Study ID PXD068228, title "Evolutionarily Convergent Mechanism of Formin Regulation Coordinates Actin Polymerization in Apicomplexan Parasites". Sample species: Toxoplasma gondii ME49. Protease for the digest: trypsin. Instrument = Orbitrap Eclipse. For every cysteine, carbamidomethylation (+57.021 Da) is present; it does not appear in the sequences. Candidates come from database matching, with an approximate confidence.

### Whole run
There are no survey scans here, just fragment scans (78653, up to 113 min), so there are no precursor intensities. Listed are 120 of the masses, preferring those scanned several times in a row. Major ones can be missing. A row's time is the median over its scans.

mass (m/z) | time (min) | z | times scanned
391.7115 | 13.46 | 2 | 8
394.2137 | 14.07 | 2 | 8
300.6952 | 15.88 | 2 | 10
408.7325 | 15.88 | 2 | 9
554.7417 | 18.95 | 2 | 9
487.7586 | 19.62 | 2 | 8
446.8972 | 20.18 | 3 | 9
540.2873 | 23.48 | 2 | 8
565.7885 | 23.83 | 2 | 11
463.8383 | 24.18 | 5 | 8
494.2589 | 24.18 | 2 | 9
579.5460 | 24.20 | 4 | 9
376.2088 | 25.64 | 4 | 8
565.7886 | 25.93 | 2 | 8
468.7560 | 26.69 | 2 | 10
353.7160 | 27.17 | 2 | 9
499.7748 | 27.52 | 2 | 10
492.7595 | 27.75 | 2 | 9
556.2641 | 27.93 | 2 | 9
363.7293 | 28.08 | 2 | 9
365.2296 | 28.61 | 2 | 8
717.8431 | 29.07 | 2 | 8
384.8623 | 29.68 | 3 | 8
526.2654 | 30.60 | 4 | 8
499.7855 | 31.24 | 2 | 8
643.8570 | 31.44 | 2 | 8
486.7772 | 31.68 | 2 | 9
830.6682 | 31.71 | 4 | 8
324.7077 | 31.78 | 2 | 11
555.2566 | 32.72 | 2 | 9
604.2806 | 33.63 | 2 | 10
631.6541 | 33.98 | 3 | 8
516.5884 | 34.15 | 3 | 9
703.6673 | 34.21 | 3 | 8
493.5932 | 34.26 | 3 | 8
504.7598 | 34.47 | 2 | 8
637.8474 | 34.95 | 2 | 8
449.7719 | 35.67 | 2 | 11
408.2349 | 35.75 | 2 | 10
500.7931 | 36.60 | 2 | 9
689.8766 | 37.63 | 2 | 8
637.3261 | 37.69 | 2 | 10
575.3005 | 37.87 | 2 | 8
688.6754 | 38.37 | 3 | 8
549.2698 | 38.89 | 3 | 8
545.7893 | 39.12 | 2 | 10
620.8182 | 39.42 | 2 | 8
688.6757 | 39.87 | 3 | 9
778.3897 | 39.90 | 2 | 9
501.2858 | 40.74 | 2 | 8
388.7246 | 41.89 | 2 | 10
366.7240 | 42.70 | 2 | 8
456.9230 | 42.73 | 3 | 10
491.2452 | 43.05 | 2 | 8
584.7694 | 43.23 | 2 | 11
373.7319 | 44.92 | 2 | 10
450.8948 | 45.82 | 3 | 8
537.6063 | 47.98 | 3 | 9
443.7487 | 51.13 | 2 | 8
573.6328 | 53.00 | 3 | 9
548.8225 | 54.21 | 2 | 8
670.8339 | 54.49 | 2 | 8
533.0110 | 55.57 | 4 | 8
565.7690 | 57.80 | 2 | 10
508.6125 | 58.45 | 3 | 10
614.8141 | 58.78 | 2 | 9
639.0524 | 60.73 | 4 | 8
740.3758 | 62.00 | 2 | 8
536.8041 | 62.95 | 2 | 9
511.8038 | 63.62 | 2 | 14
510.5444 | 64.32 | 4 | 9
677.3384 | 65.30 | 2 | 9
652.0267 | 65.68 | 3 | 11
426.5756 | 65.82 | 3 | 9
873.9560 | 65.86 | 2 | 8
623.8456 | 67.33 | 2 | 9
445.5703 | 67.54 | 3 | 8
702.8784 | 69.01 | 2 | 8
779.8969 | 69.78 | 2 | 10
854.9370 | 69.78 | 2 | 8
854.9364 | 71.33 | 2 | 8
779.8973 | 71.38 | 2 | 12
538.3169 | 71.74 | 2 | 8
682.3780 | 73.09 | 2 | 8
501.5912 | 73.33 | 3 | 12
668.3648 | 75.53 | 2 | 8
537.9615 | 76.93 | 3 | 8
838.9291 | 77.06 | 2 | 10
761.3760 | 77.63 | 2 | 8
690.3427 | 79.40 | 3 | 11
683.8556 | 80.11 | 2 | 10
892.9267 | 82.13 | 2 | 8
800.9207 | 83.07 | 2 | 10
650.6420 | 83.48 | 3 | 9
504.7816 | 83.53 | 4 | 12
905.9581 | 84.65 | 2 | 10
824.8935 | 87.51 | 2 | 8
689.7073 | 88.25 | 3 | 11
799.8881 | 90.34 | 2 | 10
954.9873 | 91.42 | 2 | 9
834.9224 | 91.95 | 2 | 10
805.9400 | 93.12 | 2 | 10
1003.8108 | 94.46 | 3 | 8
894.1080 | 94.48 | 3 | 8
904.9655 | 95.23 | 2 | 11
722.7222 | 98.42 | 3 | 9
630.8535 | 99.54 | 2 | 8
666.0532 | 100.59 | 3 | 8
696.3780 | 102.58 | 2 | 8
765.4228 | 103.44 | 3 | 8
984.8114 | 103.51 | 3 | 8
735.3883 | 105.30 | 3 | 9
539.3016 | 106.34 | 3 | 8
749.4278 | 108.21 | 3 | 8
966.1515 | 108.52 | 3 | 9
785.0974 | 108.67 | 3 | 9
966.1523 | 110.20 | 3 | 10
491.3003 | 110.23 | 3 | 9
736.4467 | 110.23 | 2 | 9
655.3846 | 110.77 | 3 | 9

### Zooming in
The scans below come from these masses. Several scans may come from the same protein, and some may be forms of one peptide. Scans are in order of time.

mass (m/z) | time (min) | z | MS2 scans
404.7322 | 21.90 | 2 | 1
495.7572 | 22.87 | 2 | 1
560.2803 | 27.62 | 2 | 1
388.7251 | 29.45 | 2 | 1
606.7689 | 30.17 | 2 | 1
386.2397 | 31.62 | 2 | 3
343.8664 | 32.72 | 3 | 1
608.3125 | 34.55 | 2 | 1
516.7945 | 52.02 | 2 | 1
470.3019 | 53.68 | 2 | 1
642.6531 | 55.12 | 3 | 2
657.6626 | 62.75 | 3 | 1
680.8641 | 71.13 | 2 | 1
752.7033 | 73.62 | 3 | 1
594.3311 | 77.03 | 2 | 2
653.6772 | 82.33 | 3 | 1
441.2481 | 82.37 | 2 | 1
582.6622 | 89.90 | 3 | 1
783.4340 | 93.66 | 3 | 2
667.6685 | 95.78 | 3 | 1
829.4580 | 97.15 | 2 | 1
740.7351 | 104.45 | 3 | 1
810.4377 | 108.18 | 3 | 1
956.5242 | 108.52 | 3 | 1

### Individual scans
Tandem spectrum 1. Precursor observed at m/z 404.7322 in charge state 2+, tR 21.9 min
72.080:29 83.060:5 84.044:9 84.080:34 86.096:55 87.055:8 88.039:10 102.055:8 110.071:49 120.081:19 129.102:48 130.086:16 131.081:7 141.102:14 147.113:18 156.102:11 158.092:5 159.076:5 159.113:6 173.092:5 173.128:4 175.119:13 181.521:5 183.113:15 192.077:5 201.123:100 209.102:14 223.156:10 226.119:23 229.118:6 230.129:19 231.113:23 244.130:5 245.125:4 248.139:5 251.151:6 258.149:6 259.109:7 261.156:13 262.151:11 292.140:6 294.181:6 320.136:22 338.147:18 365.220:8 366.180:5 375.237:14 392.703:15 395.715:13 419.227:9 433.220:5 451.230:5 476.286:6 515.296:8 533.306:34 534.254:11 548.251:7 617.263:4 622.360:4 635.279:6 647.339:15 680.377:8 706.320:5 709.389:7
Interpreted peaks: y1 +K 147.11 | y2 +F 294.18 | y3 +A 365.22 | y6 +SAV 622.36 | y7 +S 709.39 | y1-H2O 129.10 | y1-NH3 130.09 | a2 159.11 | V immonium 72.08 | K-NH3 immonium 84.08 | F immonium 120.08
Rank 1: VSSAVAFK
Assignment confidence: 0.90
Protein: Uncharacterized protein (TGME49_286230, S8GGR3)

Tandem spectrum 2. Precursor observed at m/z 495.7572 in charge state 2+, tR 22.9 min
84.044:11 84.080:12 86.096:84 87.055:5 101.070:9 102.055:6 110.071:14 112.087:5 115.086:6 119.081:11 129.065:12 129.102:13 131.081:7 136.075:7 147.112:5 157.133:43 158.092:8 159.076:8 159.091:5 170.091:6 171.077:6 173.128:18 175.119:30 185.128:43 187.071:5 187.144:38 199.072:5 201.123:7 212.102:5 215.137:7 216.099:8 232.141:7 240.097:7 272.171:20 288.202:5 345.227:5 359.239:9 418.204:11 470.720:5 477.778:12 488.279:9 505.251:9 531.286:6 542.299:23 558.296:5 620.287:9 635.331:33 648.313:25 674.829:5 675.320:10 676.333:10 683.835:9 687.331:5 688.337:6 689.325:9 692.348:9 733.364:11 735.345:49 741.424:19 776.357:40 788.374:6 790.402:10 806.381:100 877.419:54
Interpreted peaks: y1 +R 175.12 | y2 +L 288.20 | y3 +A 359.24 | y4 +E 488.28 | y5 +C 648.31 | y6 +S 735.35 | y7 +A 806.38 | y8 +A 877.42 | b2 +LA 185.13 | y1-NH3 158.09 | y7-H2O 788.37 | a2 157.13 | int(AS-CO) 131.08 | int(AS) 159.08 | E-H2O immonium 84.04 | L/I immonium 86.10 | E immonium 102.06 | R-NH3 immonium 112.09
Rank 1: LAASCEALR
Assignment confidence: 0.99
Protein: Uncharacterized protein (TGME49_286230, S8GGR3)

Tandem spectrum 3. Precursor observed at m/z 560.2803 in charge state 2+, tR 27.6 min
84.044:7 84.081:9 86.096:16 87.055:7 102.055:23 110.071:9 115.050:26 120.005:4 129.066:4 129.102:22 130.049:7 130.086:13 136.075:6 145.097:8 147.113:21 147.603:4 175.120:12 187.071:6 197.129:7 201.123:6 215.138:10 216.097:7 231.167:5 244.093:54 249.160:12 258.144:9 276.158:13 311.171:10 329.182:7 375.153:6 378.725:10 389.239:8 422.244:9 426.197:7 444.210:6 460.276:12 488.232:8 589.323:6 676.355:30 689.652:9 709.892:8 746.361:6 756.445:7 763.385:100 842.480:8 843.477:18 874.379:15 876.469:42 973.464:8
Interpreted peaks: y1 +K 147.11 | y2 +E 276.16 | y3 +L 389.24 | y4 +A 460.28 | y5 +E 589.32 | y6 +S 676.36 | y7 +S 763.39 | y8 +L 876.47 | b2 +GG 115.05 | b3 +E 244.09 | b5 +LS 444.21 | b10 973.46 | y1-H2O 129.10 | y1-NH3 130.09 | y2-H2O 258.14 | y7-NH3 746.36 | b5-H2O 426.20 | a2 87.06 | a3 216.10 | int(GE) 187.07 | int(LS) 201.12 | int(SSEA) 375.15 | E-H2O immonium 84.04 | K-NH3 immonium 84.08 | L/I immonium 86.10 | E immonium 102.06
Rank 1: GGELSSEALEK
Assignment confidence: 0.99
Protein: Uncharacterized protein (TGME49_286230, S8GGR3)

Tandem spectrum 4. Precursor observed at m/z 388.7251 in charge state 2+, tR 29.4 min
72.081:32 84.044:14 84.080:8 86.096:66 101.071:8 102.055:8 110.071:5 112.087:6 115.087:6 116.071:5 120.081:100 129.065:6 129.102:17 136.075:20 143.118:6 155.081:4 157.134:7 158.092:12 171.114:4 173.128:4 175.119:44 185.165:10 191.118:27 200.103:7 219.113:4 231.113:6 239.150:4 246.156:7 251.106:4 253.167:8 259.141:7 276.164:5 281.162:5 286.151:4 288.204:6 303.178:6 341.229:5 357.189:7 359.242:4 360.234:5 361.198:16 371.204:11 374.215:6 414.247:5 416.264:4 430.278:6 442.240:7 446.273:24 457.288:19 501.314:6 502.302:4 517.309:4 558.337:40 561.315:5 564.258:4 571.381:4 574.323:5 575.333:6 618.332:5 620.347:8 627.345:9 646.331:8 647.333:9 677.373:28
Interpreted peaks: y1 +R 175.12 | y2 +A 246.16 | y3 +L 359.24 | y4 +A 430.28 | y5 +A 501.31 | y6 +G 558.34 | b2 +AF 219.11 | y1-NH3 158.09 | y3-H2O 341.23 | a2 191.12 | int(GA-CO) 101.07 | int(GA) 129.07 | int(GAA) 200.10 | L/I immonium 86.10 | R-NH3 immonium 112.09 | F immonium 120.08
Rank 1: AFGAALAR
Assignment confidence: 0.99
Protein: Uncharacterized protein (TGME49_286230, S8GGR3)

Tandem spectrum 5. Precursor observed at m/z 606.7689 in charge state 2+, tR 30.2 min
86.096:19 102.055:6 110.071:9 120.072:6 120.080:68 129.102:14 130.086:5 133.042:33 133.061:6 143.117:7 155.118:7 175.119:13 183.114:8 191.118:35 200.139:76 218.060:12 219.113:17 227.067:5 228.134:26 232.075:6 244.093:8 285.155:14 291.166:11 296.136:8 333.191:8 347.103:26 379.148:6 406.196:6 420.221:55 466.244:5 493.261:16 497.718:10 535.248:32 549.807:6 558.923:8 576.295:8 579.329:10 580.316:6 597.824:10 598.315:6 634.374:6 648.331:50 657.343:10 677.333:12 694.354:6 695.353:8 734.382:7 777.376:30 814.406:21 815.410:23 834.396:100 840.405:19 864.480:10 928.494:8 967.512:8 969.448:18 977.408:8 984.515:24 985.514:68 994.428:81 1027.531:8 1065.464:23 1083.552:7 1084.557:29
Interpreted peaks: y1 +R 175.12 | y3 +GT 333.19 | y4 +S 420.22 | y5 +D 535.25 | y6 +L 648.33 | y7 +E 777.38 | y8 +G 834.40 | y9 +C 994.43 | y9²⁺ 497.72 | y10 +A 1065.46 | b2 +FA 219.11 | b3 +C 379.15 | y9-NH3 977.41 | a2 191.12 | int(CG) 218.06 | int(AC) 232.08 | int(CGE) 347.10 | L/I immonium 86.10 | E immonium 102.06 | F immonium 120.08 | C(cam) immonium 133.04
Rank 1: FACGELDSGTR
Assignment confidence: 0.99
Protein: Uncharacterized protein (TGME49_286230, S8GGR3)

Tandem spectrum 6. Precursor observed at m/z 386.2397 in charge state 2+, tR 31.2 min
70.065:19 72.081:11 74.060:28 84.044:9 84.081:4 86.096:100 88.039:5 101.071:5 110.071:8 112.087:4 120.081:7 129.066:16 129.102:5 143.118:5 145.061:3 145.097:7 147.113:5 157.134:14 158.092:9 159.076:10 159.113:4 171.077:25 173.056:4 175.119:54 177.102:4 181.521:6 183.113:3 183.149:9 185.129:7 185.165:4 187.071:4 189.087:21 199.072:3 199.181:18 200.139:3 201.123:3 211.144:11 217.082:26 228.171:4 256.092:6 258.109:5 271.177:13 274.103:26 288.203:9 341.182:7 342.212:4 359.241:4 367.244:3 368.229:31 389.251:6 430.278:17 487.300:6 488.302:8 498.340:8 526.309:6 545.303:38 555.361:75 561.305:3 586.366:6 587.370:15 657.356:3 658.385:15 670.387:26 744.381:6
Interpreted peaks: y1 +R 175.12 | y2 +L 288.20 | y3 +A 359.24 | y4 +A 430.28 | y5 +D 545.30 | y6 +L 658.39 | y1-NH3 158.09 | y2-NH3 271.18 | y3-NH3 342.21 | a2 199.18 | int(DAA) 258.11 | L/I immonium 86.10 | D immonium 88.04 | R-NH3 immonium 112.09
Rank 1: LLDAALR
Assignment confidence: 0.99
Protein: Uncharacterized protein (TGME49_286230, S8GGR3)
Likely co-fragmented peptide: TDGLPLR [z=2] - b2 217.08 | b3 274.10 | y4 498.34 | y5 555.36 | y6 670.39

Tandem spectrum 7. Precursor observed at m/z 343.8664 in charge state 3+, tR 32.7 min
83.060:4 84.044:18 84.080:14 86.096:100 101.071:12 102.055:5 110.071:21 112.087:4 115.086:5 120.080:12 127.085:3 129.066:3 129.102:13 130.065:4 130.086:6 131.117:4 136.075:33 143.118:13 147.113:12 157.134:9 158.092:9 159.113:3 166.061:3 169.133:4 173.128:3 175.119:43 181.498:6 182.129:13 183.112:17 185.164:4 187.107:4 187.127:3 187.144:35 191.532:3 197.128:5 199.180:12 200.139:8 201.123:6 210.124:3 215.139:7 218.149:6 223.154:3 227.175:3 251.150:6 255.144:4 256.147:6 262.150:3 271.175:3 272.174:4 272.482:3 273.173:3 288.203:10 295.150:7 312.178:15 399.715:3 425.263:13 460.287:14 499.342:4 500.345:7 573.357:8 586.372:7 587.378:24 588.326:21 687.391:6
Interpreted peaks: y1 +R 175.12 | y2 +H 312.18 | y3 +L 425.26 | y4 +Y 588.33 | y5 +V 687.39 | b2 +TL 215.14 | y1-NH3 158.09 | y2-NH3 295.15 | y6-NH3²⁺ 399.72 | b2-H2O 197.13 | a2 187.14 | int(LH-CO) 223.15 | int(LH) 251.15 | Q-NH3 immonium 84.04 | L/I immonium 86.10 | Q immonium 101.07 | H immonium 110.07 | R-NH3 immonium 112.09 | Y immonium 136.08
Rank 1: TLQVYLHR
Assignment confidence: 0.99
Protein: Uncharacterized protein (TGME49_286230, S8GGR3)

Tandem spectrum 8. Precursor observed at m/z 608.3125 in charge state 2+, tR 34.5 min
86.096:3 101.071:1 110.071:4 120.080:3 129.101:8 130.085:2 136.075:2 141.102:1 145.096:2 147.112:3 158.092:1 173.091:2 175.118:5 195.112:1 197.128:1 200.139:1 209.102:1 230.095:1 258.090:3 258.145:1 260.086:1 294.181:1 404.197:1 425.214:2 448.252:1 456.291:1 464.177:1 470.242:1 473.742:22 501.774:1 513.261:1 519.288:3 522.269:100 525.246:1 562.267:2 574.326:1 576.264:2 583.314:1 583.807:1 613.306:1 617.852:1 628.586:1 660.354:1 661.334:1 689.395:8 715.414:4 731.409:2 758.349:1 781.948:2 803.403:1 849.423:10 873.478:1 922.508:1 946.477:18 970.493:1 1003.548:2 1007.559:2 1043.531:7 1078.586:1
Interpreted peaks: y1 +R 175.12 | y4 +SVS 448.25 | y5 +A 519.29 | y7 +GL 689.40 | y8 +C 849.42 | y8²⁺ 425.21 | y9 +P 946.48 | y9²⁺ 473.74 | y10 +P 1043.53 | y10²⁺ 522.27 | b2 +TA 173.09 | y1-NH3 158.09 | y10-H2O²⁺ 513.26 | a2 145.10 | int(PP) 195.11 | int(PC-CO) 230.10 | int(PC) 258.09 | int(ASV) 258.15 | int(PPCGL) 525.25 | L/I immonium 86.10
Rank 1: TAPPCGLASVSR
Assignment confidence: 0.99
Protein: Uncharacterized protein (TGME49_286230, S8GGR3)

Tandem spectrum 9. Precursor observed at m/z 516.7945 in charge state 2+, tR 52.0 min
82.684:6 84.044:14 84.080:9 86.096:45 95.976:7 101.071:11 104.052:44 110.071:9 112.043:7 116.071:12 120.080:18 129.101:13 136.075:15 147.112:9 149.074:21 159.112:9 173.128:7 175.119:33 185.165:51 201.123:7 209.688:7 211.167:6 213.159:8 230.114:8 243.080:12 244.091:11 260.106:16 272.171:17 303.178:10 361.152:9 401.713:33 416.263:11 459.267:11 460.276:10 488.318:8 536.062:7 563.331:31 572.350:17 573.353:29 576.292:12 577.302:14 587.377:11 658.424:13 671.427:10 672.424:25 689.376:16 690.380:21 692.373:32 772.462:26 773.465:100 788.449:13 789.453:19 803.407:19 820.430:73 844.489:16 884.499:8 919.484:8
Interpreted peaks: y1 +R 175.12 | y2 +Q 303.18 | y3 +L 416.26 | y4 +F 563.33 | y5 +E 692.37 | y6 +Q 820.43 | b2 +LV 213.16 | y6-NH3 803.41 | y6-H2O²⁺ 401.71 | a2 185.17 | E-H2O immonium 84.04 | L/I immonium 86.10 | Q immonium 101.07 | F immonium 120.08
Rank 1: LVQEFLQR
Assignment confidence: 0.99
Protein: Uncharacterized protein (TGME49_286230, S8GGR3)
Likely co-fragmented peptide: MQTVINLGR [z=2] - b2 260.11 | b3 361.15 | y4 459.27 | y5 572.35 | y7 772.46

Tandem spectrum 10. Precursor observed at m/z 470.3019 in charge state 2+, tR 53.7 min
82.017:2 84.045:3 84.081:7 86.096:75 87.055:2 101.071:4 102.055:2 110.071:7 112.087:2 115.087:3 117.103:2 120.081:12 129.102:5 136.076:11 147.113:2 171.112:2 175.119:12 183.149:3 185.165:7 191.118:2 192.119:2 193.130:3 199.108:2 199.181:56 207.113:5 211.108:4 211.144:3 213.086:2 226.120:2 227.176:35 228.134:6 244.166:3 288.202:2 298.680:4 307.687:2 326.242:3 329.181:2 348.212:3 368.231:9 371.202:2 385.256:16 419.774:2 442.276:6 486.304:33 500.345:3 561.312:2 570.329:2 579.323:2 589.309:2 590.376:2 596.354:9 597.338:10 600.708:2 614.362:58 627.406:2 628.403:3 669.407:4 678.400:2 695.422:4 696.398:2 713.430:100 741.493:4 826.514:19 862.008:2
Interpreted peaks: y1 +R 175.12 | y2 +L 288.20 | y3 +P 385.26 | y4 +T 486.30 | y5 +Q 614.36 | y5²⁺ 307.69 | y6 +V 713.43 | y7 +L 826.51 | b2 +LL 227.18 | b3 +V 326.24 | y3-NH3 368.23 | y5-H2O 596.35 | y5-NH3 597.34 | y5-H2O²⁺ 298.68 | y6-H2O 695.42 | y6-NH3 696.40 | y6-H2O²⁺ 348.21 | a2 199.18 | int(TP-CO) 171.11 | int(PL-CO) 183.15 | int(TP) 199.11 | int(PL) 211.14 | int(VQ) 228.13 | int(VQT) 329.18 | Q-NH3 immonium 84.05 | L/I immonium 86.10 | Q immonium 101.07 | R-NH3 immonium 112.09
Rank 1: LLVQTPLR
Assignment confidence: 0.99
Protein: Uncharacterized protein (TGME49_286230, S8GGR3)

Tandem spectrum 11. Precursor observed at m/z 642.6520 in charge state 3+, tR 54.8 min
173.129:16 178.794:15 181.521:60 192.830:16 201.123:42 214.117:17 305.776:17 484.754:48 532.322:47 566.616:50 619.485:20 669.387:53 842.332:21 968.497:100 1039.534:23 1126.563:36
Interpreted peaks: y4 532.32 | y5 +H 669.39 | y8 +PSD 968.50 | y8²⁺ 484.75 | y9 +A 1039.53 | y10 +S 1126.56 | y16³⁺ 566.62 | a2 201.12
Rank 1: DLPSQTSASAPSDHPLFR
Assignment confidence: 0.90
Protein: Uncharacterized protein (TGME49_286230, S8GGR3)

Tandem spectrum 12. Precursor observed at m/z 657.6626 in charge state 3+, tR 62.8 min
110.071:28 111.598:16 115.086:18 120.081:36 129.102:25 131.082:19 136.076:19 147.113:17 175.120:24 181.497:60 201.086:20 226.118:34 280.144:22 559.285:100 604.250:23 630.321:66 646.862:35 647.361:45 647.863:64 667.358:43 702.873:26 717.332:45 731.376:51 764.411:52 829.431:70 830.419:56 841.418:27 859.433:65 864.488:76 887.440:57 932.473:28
Interpreted peaks: y1 +R 175.12 | y5 559.29 | y5²⁺ 280.14 | y6 +A 630.32 | y7 +T 731.38 | y8 +Q 859.43 | b5 604.25 | b6 +L 717.33 | b7 +L 830.42 | b8 +G 887.44 | y8-H2O 841.42 | int(EA) 201.09 | int(PQ) 226.12 | H immonium 110.07 | F immonium 120.08
Rank 1: FHGDFLLGPQQTAPEASR
Assignment confidence: 0.99
Protein: Uncharacterized protein (TGME49_286230, S8GGR3)

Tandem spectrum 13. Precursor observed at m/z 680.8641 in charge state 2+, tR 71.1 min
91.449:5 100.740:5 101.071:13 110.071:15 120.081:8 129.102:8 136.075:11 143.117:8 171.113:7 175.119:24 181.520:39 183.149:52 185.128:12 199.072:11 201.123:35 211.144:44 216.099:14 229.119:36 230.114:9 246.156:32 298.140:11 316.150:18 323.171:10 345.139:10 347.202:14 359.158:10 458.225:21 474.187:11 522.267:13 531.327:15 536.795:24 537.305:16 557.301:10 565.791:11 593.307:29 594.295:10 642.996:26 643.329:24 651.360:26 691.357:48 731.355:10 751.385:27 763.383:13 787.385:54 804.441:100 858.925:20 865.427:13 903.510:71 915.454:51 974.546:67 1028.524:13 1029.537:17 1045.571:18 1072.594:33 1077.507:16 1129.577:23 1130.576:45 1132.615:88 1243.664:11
Interpreted peaks: y1 +R 175.12 | y3 +AT 347.20 | y5 +AL 531.33 | y6 +C 691.36 | y7 +L 804.44 | y8 +V 903.51 | y9 +A 974.55 | y11 +SA 1132.62 | b2 +VE 229.12 | b3 +S 316.15 | b5 +AA 458.23 | b3-H2O 298.14 | a2 201.12 | int(AV-CO) 143.12 | int(AV) 171.11 | int(AL) 185.13 | int(SAA) 230.11 | int(ESAA) 359.16
Rank 1: VESAAVLCALATR
Assignment confidence: 0.99
Protein: Uncharacterized protein (TGME49_286230, S8GGR3)

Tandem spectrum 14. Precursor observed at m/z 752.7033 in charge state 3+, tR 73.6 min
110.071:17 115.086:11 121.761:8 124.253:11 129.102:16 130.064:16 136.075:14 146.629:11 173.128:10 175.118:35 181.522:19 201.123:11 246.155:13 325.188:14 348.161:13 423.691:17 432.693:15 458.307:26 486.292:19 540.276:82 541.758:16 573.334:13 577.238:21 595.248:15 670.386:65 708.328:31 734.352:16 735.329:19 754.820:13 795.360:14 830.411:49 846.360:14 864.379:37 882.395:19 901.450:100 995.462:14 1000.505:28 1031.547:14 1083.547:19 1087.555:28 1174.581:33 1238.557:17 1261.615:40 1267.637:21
Interpreted peaks: y1 +R 175.12 | y2 +A 246.16 | y4 +VI 458.31 | y5 +D 573.33 | y6 +P 670.39 | y7 +C 830.41 | y8 +A 901.45 | y10 +SV 1087.56 | y11 +S 1174.58 | y12 +S 1261.62 | b6 595.25 | b7 +L 708.33 | b8 +S 795.36 | b9 +S 882.40 | b11²⁺ +LS 541.76 | b6-H2O 577.24 | b9-H2O 864.38 | b9-H2O²⁺ 432.69 | b13-H2O 1238.56 | int(SL-CO) 173.13 | int(SL) 201.12 | H immonium 110.07
Rank 1: HDSPASLSSLSSSVACPDVIAR
Assignment confidence: 0.99
Protein: Uncharacterized protein (TGME49_286230, S8GGR3)

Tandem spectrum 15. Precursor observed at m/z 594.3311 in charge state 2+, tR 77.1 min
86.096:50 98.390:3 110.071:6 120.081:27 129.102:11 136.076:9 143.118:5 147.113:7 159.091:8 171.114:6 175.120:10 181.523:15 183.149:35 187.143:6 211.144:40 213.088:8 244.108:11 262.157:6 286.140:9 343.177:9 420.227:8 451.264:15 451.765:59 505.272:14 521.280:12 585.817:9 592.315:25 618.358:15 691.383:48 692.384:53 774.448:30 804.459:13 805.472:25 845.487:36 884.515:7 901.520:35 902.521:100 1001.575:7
Interpreted peaks: y1 +R 175.12 | y5 505.27 | y6 +L 618.36 | y8 +GV 774.45 | y9 +A 845.49 | y11 +GV 1001.58 | b2 +WG 244.11 | b3 +V 343.18 | parent-NH3²⁺ 585.82 | L/I immonium 86.10 | W immonium 159.09
Rank 1: WGVAGVLGSVSR
Assignment confidence: 0.99
Protein: Uncharacterized protein (TGME49_286230, S8GGR3)
Likely co-fragmented peptide: DGLPLVATCLK [z=2] - y1 147.11 | b3 286.14 | y3 420.23 | y4 521.28 | y5 592.32 | y6 691.38 | y8 901.52

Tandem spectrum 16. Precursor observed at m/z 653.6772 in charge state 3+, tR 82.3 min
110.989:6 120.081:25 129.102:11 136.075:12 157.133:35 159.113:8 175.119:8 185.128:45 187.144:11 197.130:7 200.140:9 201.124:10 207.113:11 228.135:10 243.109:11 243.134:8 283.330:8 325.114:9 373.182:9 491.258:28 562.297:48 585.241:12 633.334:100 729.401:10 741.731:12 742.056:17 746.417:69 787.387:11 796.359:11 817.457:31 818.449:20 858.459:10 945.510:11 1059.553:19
Interpreted peaks: y1 +R 175.12 | y4 +TQS 491.26 | y5 +A 562.30 | y6 +A 633.33 | y7 +L 746.42 | y8 +A 817.46 | y9 +Q 945.51 | y10 +N 1059.55 | b2 +AL 185.13 | b8 787.39 | y3-NH3 373.18 | y7-NH3 729.40 | a2 157.13 | int(LN-CO) 200.14 | int(LS) 201.12 | int(LN) 228.14 | int(NQ) 243.11
Rank 1: ALLSGDETLNQALAATQSR
Assignment confidence: 0.99
Protein: Uncharacterized protein (TGME49_286230, S8GGR3)

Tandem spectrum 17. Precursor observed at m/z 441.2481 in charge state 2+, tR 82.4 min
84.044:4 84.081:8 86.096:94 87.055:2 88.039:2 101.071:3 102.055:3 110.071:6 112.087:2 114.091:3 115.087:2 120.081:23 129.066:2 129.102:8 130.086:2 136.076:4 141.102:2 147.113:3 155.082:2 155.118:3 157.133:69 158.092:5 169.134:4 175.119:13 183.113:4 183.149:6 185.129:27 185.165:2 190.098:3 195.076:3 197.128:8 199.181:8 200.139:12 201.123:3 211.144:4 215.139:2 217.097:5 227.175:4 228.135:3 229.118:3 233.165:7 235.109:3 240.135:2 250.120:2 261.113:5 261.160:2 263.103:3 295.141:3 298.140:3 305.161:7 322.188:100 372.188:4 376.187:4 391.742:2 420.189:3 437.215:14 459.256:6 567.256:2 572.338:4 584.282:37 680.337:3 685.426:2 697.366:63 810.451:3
Interpreted peaks: y1 +R 175.12 | y2 +F 322.19 | y3 +D 437.22 | y4 +F 584.28 | y5 +L 697.37 | y6 +L 810.45 | b2 +AL 185.13 | y1-NH3 158.09 | y2-NH3 305.16 | y3-NH3 420.19 | y4-NH3 567.26 | y5-NH3 680.34 | a2 157.13 | int(LL-CO) 199.18 | int(LL) 227.18 | int(LF-CO) 233.17 | int(FD-CO) 235.11 | int(LF) 261.16 | int(FD) 263.10 | int(LFD) 376.19 | L/I immonium 86.10 | D immonium 88.04 | R-NH3 immonium 112.09 | F immonium 120.08
Rank 1: ALLFDFR
Assignment confidence: 0.99
Protein: Uncharacterized protein (TGME49_286230, S8GGR3)

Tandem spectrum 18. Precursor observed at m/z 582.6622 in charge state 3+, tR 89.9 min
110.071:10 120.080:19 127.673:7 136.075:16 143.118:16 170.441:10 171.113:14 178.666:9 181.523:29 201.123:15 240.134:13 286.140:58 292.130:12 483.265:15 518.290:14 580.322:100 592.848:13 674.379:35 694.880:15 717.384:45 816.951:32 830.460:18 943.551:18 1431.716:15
Interpreted peaks: y5 483.27 | y6 +P 580.32 | y7 +H 717.38 | y8 +L 830.46 | y9 +L 943.55 | y11²⁺ +QL 592.85 | y12²⁺ +Y 674.38 | y15²⁺ +GDI 816.95 | b2 +LG 171.11 | b3 +D 286.14 | a2 143.12 | int(YQ) 292.13 | H immonium 110.07 | Y immonium 136.08
Rank 1: LGDIYQLLLHPGPPGR
Assignment confidence: 0.99
Protein: Uncharacterized protein (TGME49_286230, S8GGR3)

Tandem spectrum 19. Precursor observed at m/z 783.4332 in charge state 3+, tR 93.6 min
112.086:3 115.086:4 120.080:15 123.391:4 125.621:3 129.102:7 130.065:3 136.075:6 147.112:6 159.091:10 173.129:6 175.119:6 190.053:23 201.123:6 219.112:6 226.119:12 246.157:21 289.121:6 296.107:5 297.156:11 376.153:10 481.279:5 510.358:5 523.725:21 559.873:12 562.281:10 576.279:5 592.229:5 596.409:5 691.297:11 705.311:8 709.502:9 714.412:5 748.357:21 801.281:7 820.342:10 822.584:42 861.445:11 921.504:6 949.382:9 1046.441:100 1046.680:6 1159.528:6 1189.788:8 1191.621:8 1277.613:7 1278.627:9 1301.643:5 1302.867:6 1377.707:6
Interpreted peaks: y1 +R 175.12 | y2 +A 246.16 | y6 576.28 | y7 +D 691.30 | y8 +E 820.34 | y9 +E 949.38 | y10 +P 1046.44 | y10²⁺ 523.73 | y11 +L 1159.53 | b6 596.41 | b7 +L 709.50 | b8 +L 822.58 | b11²⁺ +PQA 559.87 | b12 +A 1189.79 | b13 +L 1302.87 | int(PQ) 226.12 | int(PQA) 297.16 | int(PQAAL) 481.28 | R-NH3 immonium 112.09
Rank 1: KALLAVLLPQAALPEEDASGDAR
Assignment confidence: 0.99
Protein: Uncharacterized protein (TGME49_286230, S8GGR3)

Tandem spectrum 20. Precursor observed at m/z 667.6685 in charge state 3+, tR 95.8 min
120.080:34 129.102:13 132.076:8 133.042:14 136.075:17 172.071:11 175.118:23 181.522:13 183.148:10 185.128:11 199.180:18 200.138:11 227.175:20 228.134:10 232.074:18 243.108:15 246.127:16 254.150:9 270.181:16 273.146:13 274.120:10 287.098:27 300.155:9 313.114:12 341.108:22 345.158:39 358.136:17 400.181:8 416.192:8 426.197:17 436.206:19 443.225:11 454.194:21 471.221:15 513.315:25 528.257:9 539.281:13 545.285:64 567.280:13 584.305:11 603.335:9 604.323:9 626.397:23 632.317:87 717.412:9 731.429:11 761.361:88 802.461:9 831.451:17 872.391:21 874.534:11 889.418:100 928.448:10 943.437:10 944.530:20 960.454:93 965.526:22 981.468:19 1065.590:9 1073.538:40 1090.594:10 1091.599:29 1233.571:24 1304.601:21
Interpreted peaks: y1 +R 175.12 | y4 +PCL 545.29 | y4²⁺ 273.15 | y5 +S 632.32 | y6 +E 761.36 | y7 +Q 889.42 | y8 +A 960.45 | y9 +L 1073.54 | y10 +C 1233.57 | y11 +A 1304.60 | b2 +GN 172.07 | b3 +D 287.10 | b4 +A 358.14 | b5 +L 471.22 | b6 +L 584.31 | b9 +LAC 928.45 | y4-NH3 528.26 | y7-NH3 872.39 | y7-H2O²⁺ 436.21 | y8-NH3 943.44 | b4-NH3 341.11 | b5-NH3 454.19 | b6-NH3 567.28 | a5 443.23 | int(AL) 185.13 | int(LL-CO) 199.18 | int(LL) 227.18 | int(AC) 232.07 | int(CL-CO) 246.13 | int(CL) 274.12 | int(DAL) 300.16 | int(LAC) 345.16 | C(cam) immonium 133.04
Rank 1: GNDALLLACLAQESPCLR
Assignment confidence: 0.99
Protein: Uncharacterized protein (TGME49_286230, S8GGR3)
Likely co-fragmented peptide: GLVVYALESLAAK [z=2] - b3 270.18 | y7 731.43 | y8 802.46 | y9 965.53

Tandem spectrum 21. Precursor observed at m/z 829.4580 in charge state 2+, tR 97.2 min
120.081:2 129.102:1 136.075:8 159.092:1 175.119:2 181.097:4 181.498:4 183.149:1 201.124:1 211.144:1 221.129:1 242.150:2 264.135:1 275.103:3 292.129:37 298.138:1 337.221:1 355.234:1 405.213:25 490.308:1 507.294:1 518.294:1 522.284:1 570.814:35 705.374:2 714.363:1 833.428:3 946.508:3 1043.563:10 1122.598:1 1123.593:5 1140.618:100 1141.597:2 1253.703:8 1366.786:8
Interpreted peaks: y1 +R 175.12 | y6 705.37 | y7 +Q 833.43 | y8 +L 946.51 | y9 +P 1043.56 | y9²⁺ 522.28 | y10 +P 1140.62 | y10²⁺ 570.81 | y11 +L 1253.70 | y12 +L 1366.79 | b2 +YQ 292.13 | b3 +L 405.21 | b4 +L 518.29 | y10-H2O 1122.60 | y10-NH3 1123.59 | b2-NH3 275.10 | a2 264.14 | int(LP-CO) 183.15 | int(LP) 211.14 | int(QL) 242.15 | int(QLL) 355.23 | int(PPLQA) 507.29 | Y immonium 136.08
Rank 1: YQLLPPLQALCVSR
Assignment confidence: 0.99
Protein: Uncharacterized protein (TGME49_286230, S8GGR3)

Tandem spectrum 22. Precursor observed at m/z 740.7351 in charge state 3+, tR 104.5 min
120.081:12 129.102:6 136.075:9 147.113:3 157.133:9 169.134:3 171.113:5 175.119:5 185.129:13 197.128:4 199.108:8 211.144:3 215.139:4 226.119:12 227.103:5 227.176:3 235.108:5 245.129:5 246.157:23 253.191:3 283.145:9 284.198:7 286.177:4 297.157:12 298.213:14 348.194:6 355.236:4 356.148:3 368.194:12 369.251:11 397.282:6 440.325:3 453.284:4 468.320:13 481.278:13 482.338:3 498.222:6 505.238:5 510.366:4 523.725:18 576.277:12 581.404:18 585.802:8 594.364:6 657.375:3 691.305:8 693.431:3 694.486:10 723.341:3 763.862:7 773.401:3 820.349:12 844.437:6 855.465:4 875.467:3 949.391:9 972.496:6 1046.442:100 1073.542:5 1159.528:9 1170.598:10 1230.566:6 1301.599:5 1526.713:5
Relative to scan 19, the neutral mass is about 128.09 Da lighter. The peaks in common include that scan's y2, y6, y7, y8, y9, y10, y10²⁺ and y11. Shifted by that mass: that scan's b6 to 468.32 (b5 here), b7 to 581.40 (b6 here), b8 to 694.49 (b7 here).
Interpreted peaks: y1 +R 175.12 | y2 +A 246.16 | y5 +SGD 505.24 | y6 +A 576.28 | y7 +D 691.31 | y8 +E 820.35 | y9 +E 949.39 | y10 +P 1046.44 | y10²⁺ 523.73 | y11 +L 1159.53 | y12 +A 1230.57 | y13 +A 1301.60 | y15 +PQ 1526.71 | y15²⁺ 763.86 | b2 +AL 185.13 | b3 +L 298.21 | b4 +A 369.25 | b5 +V 468.32 | b6 +L 581.40 | b7 +L 694.49 | a2 157.13 | a5 440.33 | int(AV) 171.11 | int(PE-CO) 199.11 | int(LP) 211.14 | int(PQ) 226.12 | int(PE) 227.10 | int(LL) 227.18 | int(LAV) 284.20 | int(PQA) 297.16 | int(PEE) 356.15 | int(PQAA) 368.19 | int(LLAV) 397.28 | int(PQAAL) 481.28
Rank 1: ALLAVLLPQAALPEEDASGDAR
Assignment confidence: 0.99
Protein: Uncharacterized protein (TGME49_286230, S8GGR3)

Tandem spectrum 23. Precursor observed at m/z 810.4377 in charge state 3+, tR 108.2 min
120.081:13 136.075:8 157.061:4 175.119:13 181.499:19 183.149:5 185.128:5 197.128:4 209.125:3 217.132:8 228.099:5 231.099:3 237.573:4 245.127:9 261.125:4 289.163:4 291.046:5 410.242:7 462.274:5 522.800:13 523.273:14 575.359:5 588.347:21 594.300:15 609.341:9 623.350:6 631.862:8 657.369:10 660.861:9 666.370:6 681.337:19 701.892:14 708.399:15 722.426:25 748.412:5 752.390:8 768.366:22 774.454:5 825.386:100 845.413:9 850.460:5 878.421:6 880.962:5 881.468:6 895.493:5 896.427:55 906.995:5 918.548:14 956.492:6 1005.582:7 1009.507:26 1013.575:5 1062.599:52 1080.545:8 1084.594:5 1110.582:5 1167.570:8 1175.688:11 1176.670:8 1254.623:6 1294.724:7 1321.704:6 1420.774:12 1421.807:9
Interpreted peaks: y1 +R 175.12 | y3 +GG 289.16 | y6 +ASF 594.30 | y7 +S 681.34 | y8 +S 768.37 | y9 +G 825.39 | y10 +A 896.43 | y11 +L 1009.51 | y12 +A 1080.55 | y13 +S 1167.57 | b2 +FP 245.13 | b6 609.34 | b7 +L 722.43 | b9 +PV 918.55 | b10 +S 1005.58 | b11 +G 1062.60 | b12 +L 1175.69 | b15 +SSA 1420.77 | y10-H2O 878.42 | a2 217.13 | int(AL) 185.13 | int(PV) 197.13 | int(PPPAV) 462.27 | int(PPPAVL) 575.36 | F immonium 120.08
Rank 1: FPPPAVLPVSGLSSALAGSSASFGGR
Assignment confidence: 0.90
Protein: Uncharacterized protein (TGME49_286230, S8GGR3)

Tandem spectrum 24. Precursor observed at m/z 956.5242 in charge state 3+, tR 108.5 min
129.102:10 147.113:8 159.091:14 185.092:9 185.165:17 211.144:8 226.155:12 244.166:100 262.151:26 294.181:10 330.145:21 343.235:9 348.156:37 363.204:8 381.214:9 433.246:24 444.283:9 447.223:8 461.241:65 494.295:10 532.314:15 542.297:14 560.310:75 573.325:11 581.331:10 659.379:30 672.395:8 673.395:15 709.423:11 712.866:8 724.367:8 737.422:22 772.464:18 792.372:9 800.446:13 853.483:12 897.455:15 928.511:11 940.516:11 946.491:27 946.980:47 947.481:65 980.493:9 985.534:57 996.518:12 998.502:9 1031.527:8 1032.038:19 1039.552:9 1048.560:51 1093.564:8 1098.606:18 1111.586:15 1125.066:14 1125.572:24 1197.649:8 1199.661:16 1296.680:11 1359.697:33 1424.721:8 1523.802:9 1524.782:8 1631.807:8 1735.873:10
Interpreted peaks: y1 +K 147.11 | y2 +P 244.17 | y3 +V 343.24 | y4 +T 444.28 | y5 +E 573.33 | y6 +V 672.40 | y8 +QQ 928.51 | y9 +G 985.53 | y11 +TL 1199.66 | y12 +C 1359.70 | y20²⁺ 1048.56 | b5 560.31 | b6 +I 673.40 | b7 +V 772.46 | y1-H2O 129.10 | y2-H2O 226.16 | y20-H2O²⁺ 1039.55 | b5-H2O 542.30 | a2 185.17 | a5 532.31 | int(VPP) 294.18 | int(PSY-H2O) 330.15 | int(PSY) 348.16 | int(PPVS) 381.21 | int(IPSY) 461.24 | int(PPVSL) 494.30 | int(PPVSLS) 581.33
Rank 1: VIPSYIVPPVSLSGVCTLGQQVETVPK
Assignment confidence: 0.99
Protein: Uncharacterized protein (TGME49_286230, S8GGR3)

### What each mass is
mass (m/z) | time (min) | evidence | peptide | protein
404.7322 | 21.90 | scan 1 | VSSAVAFK | Uncharacterized protein (S8GGR3)
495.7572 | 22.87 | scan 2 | LAASCEALR | Uncharacterized protein (S8GGR3)
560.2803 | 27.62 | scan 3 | GGELSSEALEK | Uncharacterized protein (S8GGR3)
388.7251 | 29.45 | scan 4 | AFGAALAR | Uncharacterized protein (S8GGR3)
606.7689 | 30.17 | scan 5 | FACGELDSGTR | Uncharacterized protein (S8GGR3)
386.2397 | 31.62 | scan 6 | LLDAALR | Uncharacterized protein (S8GGR3)
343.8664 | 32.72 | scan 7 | TLQVYLHR | Uncharacterized protein (S8GGR3)
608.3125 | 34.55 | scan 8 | TAPPCGLASVSR | Uncharacterized protein (S8GGR3)
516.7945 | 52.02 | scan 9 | LVQEFLQR | Uncharacterized protein (S8GGR3)
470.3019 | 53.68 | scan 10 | LLVQTPLR | Uncharacterized protein (S8GGR3)
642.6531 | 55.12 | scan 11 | DLPSQTSASAPSDHPLFR | Uncharacterized protein (S8GGR3)
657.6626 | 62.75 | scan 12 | FHGDFLLGPQQTAPEASR | Uncharacterized protein (S8GGR3)
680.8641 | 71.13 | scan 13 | VESAAVLCALATR | Uncharacterized protein (S8GGR3)
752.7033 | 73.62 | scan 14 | HDSPASLSSLSSSVACPDVIAR | Uncharacterized protein (S8GGR3)
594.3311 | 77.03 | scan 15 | WGVAGVLGSVSR | Uncharacterized protein (S8GGR3)
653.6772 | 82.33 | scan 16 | ALLSGDETLNQALAATQSR | Uncharacterized protein (S8GGR3)
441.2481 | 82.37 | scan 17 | ALLFDFR | Uncharacterized protein (S8GGR3)
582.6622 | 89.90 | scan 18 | LGDIYQLLLHPGPPGR | Uncharacterized protein (S8GGR3)
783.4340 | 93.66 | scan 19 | KALLAVLLPQAALPEEDASGDAR | Uncharacterized protein (S8GGR3)
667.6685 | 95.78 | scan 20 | GNDALLLACLAQESPCLR | Uncharacterized protein (S8GGR3)
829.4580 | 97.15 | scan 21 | YQLLPPLQALCVSR | Uncharacterized protein (S8GGR3)
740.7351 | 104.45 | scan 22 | ALLAVLLPQAALPEEDASGDAR | Uncharacterized protein (S8GGR3)
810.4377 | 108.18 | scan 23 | FPPPAVLPVSGLSSALAGSSASFGGR | Uncharacterized protein (S8GGR3)
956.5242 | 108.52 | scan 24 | VIPSYIVPPVSLSGVCTLGQQVETVPK | Uncharacterized protein (S8GGR3)

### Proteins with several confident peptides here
- Scans 1, 2, 3, 4, 5, 6, 7, 8, 9, 10, 11, 12, 13, 14, 15, 16, 17, 18, 19, 20, 21, 22, 23 and 24: 24 peptides of Uncharacterized protein (TGME49_286230, S8GGR3). These scans cover residues 119-126, 218-249, 309-326, 444-459, 627-638, 659-714, 750-757, 1476-1498, 1571-1597, 1728-1764, 1938-1948, 1960-1967, 1992-2004, 2200-2226, 2243-2249, 2463-2471 and 2594-2604 of its 2622 residues.